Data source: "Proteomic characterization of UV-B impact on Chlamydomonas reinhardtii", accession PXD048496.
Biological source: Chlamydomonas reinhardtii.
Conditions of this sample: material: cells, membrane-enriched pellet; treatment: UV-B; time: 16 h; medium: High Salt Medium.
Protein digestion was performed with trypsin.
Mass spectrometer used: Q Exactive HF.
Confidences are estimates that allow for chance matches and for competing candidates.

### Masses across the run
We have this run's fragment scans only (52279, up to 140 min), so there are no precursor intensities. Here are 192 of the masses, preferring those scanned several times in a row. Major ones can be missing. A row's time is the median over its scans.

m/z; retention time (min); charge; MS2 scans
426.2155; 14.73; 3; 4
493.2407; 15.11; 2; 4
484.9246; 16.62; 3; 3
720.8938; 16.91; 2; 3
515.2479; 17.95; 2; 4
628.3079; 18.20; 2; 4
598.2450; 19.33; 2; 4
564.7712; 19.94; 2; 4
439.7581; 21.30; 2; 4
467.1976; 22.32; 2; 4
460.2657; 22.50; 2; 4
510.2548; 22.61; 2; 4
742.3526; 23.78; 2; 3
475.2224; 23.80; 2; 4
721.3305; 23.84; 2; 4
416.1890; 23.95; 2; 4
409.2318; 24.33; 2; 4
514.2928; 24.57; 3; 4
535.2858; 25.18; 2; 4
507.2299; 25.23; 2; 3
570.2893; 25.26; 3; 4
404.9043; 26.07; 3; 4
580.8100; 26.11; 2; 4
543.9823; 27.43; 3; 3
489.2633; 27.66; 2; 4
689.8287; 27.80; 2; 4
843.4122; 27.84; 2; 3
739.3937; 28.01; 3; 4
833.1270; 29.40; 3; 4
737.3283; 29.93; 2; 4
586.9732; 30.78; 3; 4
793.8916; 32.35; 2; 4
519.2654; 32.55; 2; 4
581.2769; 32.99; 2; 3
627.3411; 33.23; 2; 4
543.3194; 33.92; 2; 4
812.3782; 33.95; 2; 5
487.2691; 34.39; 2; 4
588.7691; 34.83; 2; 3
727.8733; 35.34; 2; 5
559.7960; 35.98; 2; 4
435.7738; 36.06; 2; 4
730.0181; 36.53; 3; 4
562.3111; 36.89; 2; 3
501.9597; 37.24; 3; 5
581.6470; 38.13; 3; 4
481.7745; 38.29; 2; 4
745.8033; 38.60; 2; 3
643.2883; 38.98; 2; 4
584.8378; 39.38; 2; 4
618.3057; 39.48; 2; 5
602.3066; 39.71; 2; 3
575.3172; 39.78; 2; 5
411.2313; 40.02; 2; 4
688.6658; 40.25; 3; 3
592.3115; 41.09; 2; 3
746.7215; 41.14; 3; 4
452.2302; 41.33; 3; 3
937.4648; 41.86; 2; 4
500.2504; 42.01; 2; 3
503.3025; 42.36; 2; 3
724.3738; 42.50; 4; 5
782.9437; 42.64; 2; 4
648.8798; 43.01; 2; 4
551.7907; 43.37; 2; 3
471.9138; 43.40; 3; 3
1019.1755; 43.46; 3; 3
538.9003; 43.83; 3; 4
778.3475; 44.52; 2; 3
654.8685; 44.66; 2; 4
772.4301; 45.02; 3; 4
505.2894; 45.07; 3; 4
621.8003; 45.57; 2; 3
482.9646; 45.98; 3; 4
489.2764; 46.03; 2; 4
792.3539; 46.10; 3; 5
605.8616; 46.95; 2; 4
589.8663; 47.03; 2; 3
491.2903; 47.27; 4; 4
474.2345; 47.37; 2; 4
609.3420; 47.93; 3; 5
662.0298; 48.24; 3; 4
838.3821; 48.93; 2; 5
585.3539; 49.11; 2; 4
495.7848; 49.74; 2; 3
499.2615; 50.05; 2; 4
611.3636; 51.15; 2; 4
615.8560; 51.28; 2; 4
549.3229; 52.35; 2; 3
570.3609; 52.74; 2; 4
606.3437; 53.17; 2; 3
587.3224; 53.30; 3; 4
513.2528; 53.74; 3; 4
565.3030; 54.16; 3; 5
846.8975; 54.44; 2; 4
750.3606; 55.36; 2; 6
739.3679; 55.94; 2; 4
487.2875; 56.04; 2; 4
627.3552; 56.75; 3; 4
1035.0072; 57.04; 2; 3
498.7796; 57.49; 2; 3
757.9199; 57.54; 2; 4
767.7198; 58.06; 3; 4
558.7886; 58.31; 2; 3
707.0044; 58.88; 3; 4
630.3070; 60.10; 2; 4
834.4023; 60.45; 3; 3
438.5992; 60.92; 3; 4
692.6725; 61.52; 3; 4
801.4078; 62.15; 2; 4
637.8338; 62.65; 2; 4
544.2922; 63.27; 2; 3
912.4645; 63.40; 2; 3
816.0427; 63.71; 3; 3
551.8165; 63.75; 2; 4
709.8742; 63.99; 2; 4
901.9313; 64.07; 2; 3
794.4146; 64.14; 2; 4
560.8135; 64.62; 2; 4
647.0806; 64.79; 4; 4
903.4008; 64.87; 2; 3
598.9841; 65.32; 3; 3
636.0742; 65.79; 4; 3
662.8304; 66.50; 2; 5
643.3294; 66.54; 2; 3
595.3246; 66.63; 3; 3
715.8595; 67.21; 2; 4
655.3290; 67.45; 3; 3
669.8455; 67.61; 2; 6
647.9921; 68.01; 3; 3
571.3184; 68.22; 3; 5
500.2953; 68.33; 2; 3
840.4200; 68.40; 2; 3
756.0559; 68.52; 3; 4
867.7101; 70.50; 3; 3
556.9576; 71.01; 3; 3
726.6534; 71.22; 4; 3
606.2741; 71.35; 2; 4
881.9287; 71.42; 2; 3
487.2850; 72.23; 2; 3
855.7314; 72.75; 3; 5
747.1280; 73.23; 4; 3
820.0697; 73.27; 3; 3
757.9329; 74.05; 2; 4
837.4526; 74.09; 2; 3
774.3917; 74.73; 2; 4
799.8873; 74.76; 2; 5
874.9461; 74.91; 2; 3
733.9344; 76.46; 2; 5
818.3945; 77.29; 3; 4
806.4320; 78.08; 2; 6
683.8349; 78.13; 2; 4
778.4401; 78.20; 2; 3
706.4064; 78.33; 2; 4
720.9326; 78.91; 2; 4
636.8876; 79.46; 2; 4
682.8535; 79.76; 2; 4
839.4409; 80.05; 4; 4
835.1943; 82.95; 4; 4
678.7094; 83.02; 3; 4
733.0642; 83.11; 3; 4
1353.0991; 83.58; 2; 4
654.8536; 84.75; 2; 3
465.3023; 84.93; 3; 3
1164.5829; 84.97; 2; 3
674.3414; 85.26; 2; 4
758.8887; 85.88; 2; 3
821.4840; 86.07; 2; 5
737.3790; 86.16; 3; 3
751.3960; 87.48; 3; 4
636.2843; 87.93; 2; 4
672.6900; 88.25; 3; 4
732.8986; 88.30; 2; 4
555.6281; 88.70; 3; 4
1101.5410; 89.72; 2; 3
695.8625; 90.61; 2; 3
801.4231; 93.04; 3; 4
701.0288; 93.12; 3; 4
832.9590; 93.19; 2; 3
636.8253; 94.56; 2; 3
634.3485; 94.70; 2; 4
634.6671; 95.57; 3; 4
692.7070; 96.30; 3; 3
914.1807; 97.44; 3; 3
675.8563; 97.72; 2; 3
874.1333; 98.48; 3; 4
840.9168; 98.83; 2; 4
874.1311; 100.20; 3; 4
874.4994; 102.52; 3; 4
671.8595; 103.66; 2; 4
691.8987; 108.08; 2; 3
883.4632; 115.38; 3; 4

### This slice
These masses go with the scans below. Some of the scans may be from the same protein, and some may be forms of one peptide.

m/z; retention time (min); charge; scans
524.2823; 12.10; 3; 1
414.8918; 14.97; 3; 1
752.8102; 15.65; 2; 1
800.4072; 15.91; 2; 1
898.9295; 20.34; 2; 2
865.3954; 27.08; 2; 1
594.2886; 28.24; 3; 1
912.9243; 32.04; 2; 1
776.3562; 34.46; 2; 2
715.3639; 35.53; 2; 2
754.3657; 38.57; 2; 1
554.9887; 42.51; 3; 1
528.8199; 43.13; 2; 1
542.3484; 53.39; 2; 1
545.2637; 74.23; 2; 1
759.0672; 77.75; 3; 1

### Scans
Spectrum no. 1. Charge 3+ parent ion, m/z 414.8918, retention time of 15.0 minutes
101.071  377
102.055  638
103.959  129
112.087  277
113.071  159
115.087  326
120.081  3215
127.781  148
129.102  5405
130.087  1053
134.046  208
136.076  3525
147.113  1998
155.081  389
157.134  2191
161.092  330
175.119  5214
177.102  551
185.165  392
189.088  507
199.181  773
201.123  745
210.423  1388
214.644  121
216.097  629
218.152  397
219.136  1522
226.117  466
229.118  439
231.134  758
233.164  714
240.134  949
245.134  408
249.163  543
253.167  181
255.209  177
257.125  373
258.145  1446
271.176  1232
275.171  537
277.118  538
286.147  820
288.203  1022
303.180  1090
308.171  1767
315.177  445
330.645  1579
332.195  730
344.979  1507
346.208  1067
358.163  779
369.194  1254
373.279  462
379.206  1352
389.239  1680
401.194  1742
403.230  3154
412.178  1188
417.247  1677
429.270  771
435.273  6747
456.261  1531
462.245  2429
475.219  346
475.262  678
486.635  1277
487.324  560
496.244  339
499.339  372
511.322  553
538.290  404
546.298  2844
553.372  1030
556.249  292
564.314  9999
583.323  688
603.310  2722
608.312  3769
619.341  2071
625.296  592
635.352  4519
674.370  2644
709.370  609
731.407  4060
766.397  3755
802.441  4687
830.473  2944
Candidates:
- AVHATQAEFLR (prob. 0.99)
Matched peaks: immonium Q at 101.071 | immonium E at 102.055 | immonium R-NH3 at 112.087 | immonium F at 120.081 | y1 at 175.119 | y2-NH3 at 271.176 | y2 at 288.203 | b3 at 308.171 | b4 at 379.206 | y3 at 435.273 | b5-H2O at 462.245 | y4-H2O at 546.298 | y4 at 564.314 | b6 at 608.312 | y5 at 635.352

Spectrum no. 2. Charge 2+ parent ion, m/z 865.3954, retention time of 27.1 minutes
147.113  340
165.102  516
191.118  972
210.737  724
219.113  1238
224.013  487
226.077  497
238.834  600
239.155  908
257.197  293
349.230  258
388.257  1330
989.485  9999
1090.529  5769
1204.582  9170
Candidates:
- AFFC[Carbamidomethyl]NTGTEANEGAIK (prob. 0.90)
Matched peaks: y1 at 147.113 | a2 at 191.118 | b2 at 219.113 | y4 at 388.257 | y10 at 989.485 | y11 at 1090.529 | y12 at 1204.582

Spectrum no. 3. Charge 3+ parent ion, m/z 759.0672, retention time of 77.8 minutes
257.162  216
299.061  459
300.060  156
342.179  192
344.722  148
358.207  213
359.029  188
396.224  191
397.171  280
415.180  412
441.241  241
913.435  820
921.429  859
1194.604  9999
Candidates:
- AGGVGVIPTDTLPAIVC[Carbamidomethyl]DLHNR (prob. 0.60)
- anything else (prob. 0.40)
Matched peaks: b5 at 342.179 | internal PTDT at 415.180 | b6 at 441.241 | y7 at 913.435 | y10 at 1194.604

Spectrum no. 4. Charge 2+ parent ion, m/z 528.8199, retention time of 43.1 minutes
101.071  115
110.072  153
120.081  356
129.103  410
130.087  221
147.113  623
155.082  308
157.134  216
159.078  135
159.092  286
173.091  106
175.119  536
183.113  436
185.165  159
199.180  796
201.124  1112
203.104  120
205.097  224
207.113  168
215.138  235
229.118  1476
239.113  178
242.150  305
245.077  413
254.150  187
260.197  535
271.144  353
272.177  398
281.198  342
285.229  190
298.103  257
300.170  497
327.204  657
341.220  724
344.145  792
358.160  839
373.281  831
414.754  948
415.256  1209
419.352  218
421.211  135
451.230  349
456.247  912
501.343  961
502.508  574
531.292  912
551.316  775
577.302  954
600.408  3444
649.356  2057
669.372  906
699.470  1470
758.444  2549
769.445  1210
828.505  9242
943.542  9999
Candidates:
- LDEVVQLIK (prob. 0.99)
Matched peaks: immonium Q at 101.071 | y1-H2O at 129.103 | y1-NH3 at 130.087 | y1 at 147.113 | a2 at 201.124 | b2 at 229.118 | internal QL at 242.150 | internal DE at 245.077 | y2 at 260.197 | internal VVQ at 327.204 | internal VQL at 341.220 | internal DEV at 344.145 | b3 at 358.160 | y3 at 373.281 | internal EVVQ at 456.247 | y4 at 501.343 | y5 at 600.408 | y6 at 699.470 | y8 at 943.542

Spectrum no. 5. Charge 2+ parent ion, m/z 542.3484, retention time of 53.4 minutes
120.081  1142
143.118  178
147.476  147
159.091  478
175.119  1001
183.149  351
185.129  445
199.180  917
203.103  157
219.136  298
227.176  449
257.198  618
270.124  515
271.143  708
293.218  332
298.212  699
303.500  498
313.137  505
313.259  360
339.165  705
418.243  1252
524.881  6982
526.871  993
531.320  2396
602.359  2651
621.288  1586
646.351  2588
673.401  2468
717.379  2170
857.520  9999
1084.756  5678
Candidates:
- LIALAGALVSR (prob. 0.98)
Matched peaks: y1 at 175.119 | a2 at 199.180 | b2 at 227.176 | b3 at 298.212 | y6 at 602.359 | y7 at 673.401 | y9 at 857.520

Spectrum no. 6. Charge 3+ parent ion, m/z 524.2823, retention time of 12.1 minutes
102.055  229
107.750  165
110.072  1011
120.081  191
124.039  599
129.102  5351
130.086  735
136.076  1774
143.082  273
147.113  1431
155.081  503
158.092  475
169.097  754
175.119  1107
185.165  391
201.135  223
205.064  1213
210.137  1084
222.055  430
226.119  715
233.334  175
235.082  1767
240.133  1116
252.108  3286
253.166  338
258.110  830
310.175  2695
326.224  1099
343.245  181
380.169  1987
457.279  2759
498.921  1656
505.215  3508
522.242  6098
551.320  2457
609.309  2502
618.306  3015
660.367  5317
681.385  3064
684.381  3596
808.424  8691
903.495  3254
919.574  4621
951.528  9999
Candidates:
- NHQAALKQEVAAYK (prob. 0.99)
Matched peaks: immonium E at 102.055 | immonium H at 110.072 | y1-H2O at 129.102 | y1-NH3 at 130.086 | immonium Y at 136.076 | internal AA at 143.082 | y1 at 147.113 | b2-NH3 at 235.082 | b2 at 252.108 | internal QE at 258.110 | y2 at 310.175 | b3 at 380.169 | b5-NH3 at 505.215 | b5 at 522.242 | y5 at 551.320 | b6-NH3 at 618.306 | y12++ at 660.367 | y7 at 808.424

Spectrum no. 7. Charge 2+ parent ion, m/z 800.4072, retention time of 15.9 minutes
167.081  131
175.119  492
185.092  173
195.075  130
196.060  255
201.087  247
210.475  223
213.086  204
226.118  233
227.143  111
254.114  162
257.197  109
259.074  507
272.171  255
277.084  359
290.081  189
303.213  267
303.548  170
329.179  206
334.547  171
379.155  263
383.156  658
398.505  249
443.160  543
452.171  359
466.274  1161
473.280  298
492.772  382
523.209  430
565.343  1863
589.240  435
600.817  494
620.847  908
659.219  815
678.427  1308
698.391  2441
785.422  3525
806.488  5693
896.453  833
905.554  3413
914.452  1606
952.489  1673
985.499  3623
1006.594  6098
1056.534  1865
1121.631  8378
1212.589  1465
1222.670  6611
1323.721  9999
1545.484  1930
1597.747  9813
Candidates:
- EM[Oxidation]TTDTVQIVYKR (prob. 0.99)
Matched peaks: y1 at 175.119 | b2-CH4SO at 213.086 | b2-H2O at 259.074 | b2 at 277.084 | y2 at 303.213 | internal TVQ at 329.179 | y3 at 466.274 | y4 at 565.343 | y5 at 678.427 | y6 at 806.488 | y7 at 905.554 | y8 at 1006.594 | y9 at 1121.631 | y10 at 1222.670 | y11 at 1323.721

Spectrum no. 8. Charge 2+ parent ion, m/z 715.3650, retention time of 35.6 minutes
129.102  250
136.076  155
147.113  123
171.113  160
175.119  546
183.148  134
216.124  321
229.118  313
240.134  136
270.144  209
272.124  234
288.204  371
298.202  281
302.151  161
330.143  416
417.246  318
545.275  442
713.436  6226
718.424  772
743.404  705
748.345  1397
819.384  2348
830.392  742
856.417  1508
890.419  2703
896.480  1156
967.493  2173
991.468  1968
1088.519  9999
Candidates:
- IDIPTAASEDELR (prob. 0.99)
Matched peaks: y1 at 175.119 | b2 at 229.118 | internal PTA at 270.144 | y2 at 288.204 | y3 at 417.246 | y6 at 748.345 | y7 at 819.384 | y8 at 890.419 | y9 at 991.468 | y10 at 1088.519

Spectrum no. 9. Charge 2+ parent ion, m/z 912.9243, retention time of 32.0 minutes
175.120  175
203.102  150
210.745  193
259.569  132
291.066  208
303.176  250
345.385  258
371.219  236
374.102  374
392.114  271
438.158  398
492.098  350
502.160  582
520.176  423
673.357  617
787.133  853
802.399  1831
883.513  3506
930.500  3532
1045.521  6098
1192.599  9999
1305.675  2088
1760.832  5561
Candidates:
- [Formyl]-M[Oxidation]DTQLFDKEEQLQR (prob. 0.90)
Matched peaks: y1 at 175.120 | b2 at 291.066 | y2 at 303.176 | b3-H2O at 374.102 | b3 at 392.114 | b4-H2O at 502.160 | b4 at 520.176 | y5 at 673.357 | y6 at 802.399 | y7 at 930.500 | y8 at 1045.521 | y9 at 1192.599 | y10 at 1305.675

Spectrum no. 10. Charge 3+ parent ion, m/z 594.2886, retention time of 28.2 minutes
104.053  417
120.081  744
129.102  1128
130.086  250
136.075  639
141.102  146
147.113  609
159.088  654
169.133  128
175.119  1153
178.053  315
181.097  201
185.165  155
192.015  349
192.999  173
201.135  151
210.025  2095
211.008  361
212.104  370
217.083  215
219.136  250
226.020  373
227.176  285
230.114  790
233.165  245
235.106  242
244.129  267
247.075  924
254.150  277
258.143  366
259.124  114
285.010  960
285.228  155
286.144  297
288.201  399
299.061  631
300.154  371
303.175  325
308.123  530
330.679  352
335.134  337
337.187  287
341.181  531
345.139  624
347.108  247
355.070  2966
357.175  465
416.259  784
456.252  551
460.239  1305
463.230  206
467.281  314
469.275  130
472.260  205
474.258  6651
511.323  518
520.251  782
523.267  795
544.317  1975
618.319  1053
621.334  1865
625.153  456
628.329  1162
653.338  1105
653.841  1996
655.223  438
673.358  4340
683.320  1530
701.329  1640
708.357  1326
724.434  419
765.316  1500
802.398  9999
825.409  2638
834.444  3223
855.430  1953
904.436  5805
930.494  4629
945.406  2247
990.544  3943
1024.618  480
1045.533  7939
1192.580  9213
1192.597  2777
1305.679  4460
Relative to scan 9, the neutral mass is about 43.99 Da lighter. The peaks in common include scan 9's y1, y2, y5, y6, y7, y8, y9 and y10. Moved by the same mass: scan 9's b2 to 247.075.
Candidates:
- MDTQLFDKEEQLQR (prob. 0.99)
Matched peaks: immonium M at 104.053 | immonium F at 120.081 | y1 at 175.119 | internal TQ-H2O at 212.104 | internal DT at 217.083 | internal TQ at 230.114 | internal DK at 244.129 | b2 at 247.075 | internal KE at 258.143 | y2 at 303.175 | y5++ at 337.187 | internal DTQ at 345.139 | y3 at 416.259 | y8++ at 523.267 | y4 at 544.317 | y10++ at 653.338 | y5 at 673.358 | y11-H2O++ at 708.357 | y6 at 802.398 | y13++ at 825.409 | y7 at 930.494 | y8 at 1045.533 | y9 at 1192.597 | y10 at 1305.679

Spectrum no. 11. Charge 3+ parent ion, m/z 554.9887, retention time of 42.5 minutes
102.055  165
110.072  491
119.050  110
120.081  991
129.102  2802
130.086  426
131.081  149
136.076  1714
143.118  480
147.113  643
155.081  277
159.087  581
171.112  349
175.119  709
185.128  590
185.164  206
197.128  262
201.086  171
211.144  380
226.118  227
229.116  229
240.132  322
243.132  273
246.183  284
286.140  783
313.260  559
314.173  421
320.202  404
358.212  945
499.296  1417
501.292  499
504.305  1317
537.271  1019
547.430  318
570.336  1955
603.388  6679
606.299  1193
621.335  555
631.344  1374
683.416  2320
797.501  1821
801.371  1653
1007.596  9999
Candidates:
- LKGLDEPGLHPLFVK (prob. 0.90)
Matched peaks: immonium E at 102.055 | immonium H at 110.072 | immonium F at 120.081 | y1-H2O at 129.102 | y1-NH3 at 130.086 | internal GL-CO at 143.118 | y1 at 147.113 | internal PG at 155.081 | internal GL at 171.112 | y3++ at 197.128 | internal PL at 211.144 | internal LD at 229.116 | y2 at 246.183 | internal GLD at 286.140 | internal PLF at 358.212 | y9++ at 504.305 | y5 at 603.388 | y9 at 1007.596
Probably mixed in: ALELLAPQVR (2+, m/z 555.34): y1 at 175.119 | b2 at 185.128 | b3 at 314.173 | y4 at 499.296 | y5 at 570.336 | y6 at 683.416

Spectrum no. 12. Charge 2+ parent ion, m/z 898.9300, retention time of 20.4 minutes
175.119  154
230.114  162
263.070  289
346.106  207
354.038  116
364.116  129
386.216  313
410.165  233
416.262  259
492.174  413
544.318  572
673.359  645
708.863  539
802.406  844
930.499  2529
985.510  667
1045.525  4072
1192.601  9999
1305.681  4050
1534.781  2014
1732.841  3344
Compared with scan 10, this peptide measures about 16.00 Da heavier. Shared peaks include that scan's y3, y4, y5, y6, y7, y8, y9 and y10. Shifted by that mass: that scan's b2 to 263.070.
Candidates:
- M[Oxidation]DTQLFDKEEQLQR (prob. 0.99)
Matched peaks: y1 at 175.119 | internal TQ at 230.114 | b2 at 263.070 | b3-H2O at 346.106 | b3 at 364.116 | y3 at 416.262 | b4 at 492.174 | y4 at 544.318 | y5 at 673.359 | y11-NH3++ at 708.863 | y6 at 802.406 | y7 at 930.499 | y8 at 1045.525 | y9 at 1192.601 | y10 at 1305.681 | y12 at 1534.781

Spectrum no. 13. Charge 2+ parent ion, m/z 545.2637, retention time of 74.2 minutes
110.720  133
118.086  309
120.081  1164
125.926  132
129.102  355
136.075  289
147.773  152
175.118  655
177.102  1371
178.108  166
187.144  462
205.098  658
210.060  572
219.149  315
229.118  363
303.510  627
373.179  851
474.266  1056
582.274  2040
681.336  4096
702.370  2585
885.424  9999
Candidates:
- GFGFVEFMR (prob. 0.99)
Matched peaks: immonium F at 120.081 | y1 at 175.118 | a2 at 177.102 | b2 at 205.098 | internal VE at 229.118 | y4 at 582.274 | y5 at 681.336 | y7 at 885.424

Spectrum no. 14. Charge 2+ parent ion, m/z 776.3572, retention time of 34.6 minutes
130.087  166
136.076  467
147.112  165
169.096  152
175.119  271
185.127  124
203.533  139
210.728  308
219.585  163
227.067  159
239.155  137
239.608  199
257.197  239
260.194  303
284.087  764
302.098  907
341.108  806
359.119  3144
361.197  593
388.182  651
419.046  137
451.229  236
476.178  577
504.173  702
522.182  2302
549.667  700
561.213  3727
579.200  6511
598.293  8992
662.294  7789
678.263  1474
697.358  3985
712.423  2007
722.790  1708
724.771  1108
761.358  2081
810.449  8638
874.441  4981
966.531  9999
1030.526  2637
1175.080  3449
Candidates:
- [Formyl]-ESGGYGVIVPQM[Oxidation]RD (prob. 0.90)
Matched peaks: immonium Y at 136.076 | b2-H2O at 227.067 | b3-H2O at 284.087 | b3 at 302.098 | b4-H2O at 341.108 | b4 at 359.119 | b5-H2O at 504.173 | b5 at 522.182 | b6 at 579.200 | y5-CH4SO at 598.293 | y5 at 662.294 | b7 at 678.263 | y6-CH4SO at 697.358 | y6 at 761.358 | y7-CH4SO at 810.449 | y7 at 874.441 | y9-CH4SO at 966.531 | y9 at 1030.526

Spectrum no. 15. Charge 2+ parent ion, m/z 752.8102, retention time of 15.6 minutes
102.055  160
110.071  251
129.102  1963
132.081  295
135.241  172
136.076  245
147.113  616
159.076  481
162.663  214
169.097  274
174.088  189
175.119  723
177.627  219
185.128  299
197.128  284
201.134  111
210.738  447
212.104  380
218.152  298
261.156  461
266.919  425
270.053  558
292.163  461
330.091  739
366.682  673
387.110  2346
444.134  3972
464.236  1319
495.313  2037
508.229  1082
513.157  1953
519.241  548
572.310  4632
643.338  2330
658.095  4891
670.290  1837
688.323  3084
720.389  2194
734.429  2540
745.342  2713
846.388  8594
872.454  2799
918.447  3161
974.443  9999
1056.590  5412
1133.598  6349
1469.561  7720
Candidates:
- C[Pyro-carbamidomethyl]WGGSGAGTSHTDTK (prob. 0.75)
- anything else (prob. 0.25)
Matched peaks: immonium H at 110.071 | y1-H2O at 129.102 | y1 at 147.113 | b2 at 330.091 | b3 at 387.110 | b4 at 444.134 | y4 at 464.236 | b5-H2O at 513.157 | y6 at 688.323 | y8 at 846.388 | y10 at 974.443

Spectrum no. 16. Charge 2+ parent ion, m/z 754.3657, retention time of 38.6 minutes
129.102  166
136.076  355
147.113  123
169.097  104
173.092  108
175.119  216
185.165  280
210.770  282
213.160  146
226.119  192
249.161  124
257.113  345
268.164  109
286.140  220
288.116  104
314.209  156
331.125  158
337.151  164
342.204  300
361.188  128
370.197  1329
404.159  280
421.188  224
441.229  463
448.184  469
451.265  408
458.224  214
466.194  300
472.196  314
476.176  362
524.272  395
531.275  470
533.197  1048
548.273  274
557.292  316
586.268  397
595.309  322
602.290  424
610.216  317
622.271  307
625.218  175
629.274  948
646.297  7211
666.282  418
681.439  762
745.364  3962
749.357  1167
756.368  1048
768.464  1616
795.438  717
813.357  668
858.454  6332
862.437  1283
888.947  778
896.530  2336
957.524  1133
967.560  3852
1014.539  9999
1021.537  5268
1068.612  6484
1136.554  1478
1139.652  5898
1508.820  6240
Candidates:
- ESGGYGVIVPQMRD (prob. 0.99)
Matched peaks: immonium Y at 136.076 | internal VI-CO at 185.165 | internal VI at 213.160 | internal PQ at 226.119 | b4 at 331.125 | y3-NH3 at 404.159 | y3 at 421.188 | b5-H2O at 476.176 | b6-H2O at 533.197 | y5-NH3 at 629.274 | y5 at 646.297 | y6 at 745.364 | y7 at 858.454 | b9 at 862.437 | y8 at 957.524 | y9 at 1014.539

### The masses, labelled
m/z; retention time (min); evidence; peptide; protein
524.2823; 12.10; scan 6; NHQAALKQEVAAYK; MI domain-containing protein (A0A2K3DG12)
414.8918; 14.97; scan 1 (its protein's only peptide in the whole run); AVHATQAEFLR; DRC9 (rests on one peptide)
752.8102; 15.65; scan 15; C[Pyro-carbamidomethyl]WGGSGAGTSHTDTK (uncertain); MI domain-containing protein (A0A2K3DG12), if the peptide is right
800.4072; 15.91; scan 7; EM[Oxidation]TTDTVQIVYKR; Sigma 54 modulation/S30EA ribosomal protein C-terminal domain-containing protein (A0A2K3DSW0)
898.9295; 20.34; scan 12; M[Oxidation]DTQLFDKEEQLQR; Sigma 54 modulation/S30EA ribosomal protein C-terminal domain-containing protein (A0A2K3DSW0)
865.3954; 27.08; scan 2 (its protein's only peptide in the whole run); AFFC[Carbamidomethyl]NTGTEANEGAIK; ARG9 (rests on one peptide)
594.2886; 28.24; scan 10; MDTQLFDKEEQLQR; Sigma 54 modulation/S30EA ribosomal protein C-terminal domain-containing protein (A0A2K3DSW0)
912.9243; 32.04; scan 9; [Formyl]-M[Oxidation]DTQLFDKEEQLQR; Sigma 54 modulation/S30EA ribosomal protein C-terminal domain-containing protein (A0A2K3DSW0)
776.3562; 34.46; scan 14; [Formyl]-ESGGYGVIVPQM[Oxidation]RD; Sigma 54 modulation/S30EA ribosomal protein C-terminal domain-containing protein (A0A2K3DSW0)
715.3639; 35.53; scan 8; IDIPTAASEDELR; Uncharacterized protein (A8JC30)
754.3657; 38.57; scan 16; ESGGYGVIVPQMRD; Sigma 54 modulation/S30EA ribosomal protein C-terminal domain-containing protein (A0A2K3DSW0)
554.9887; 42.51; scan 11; LKGLDEPGLHPLFVK; MI domain-containing protein (A0A2K3DG12)
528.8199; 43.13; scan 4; LDEVVQLIK; Threonylcarbamoyl-AMP synthase (A8HPK7)
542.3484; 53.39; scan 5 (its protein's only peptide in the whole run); LIALAGALVSR; Importin N-terminal domain-containing protein (A0A2K3E0E2) (rests on one peptide)
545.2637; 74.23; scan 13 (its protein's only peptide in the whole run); GFGFVEFMR; Uncharacterized protein (A0A2K3E781) (rests on one peptide)
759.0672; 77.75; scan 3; AGGVGVIPTDTLPAIVC[Carbamidomethyl]DLHNR (uncertain); Threonylcarbamoyl-AMP synthase (A8HPK7), if the peptide is right

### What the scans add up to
- Scans 6 and 11: 2 peptides of MI domain-containing protein (CHLRE_09g415800v5, A0A2K3DG12). These scans cover residues 110-123 and 485-499 of its 760 residues. Scan 15 may belong here too.
- Scans 7, 9, 10, 12, 14 and 16: 3 peptides of Sigma 54 modulation/S30EA ribosomal protein C-terminal domain-containing protein (CHLRE_05g237450v5, A0A2K3DSW0). These scans cover residues 201-214 and 259-285 of its 285 residues.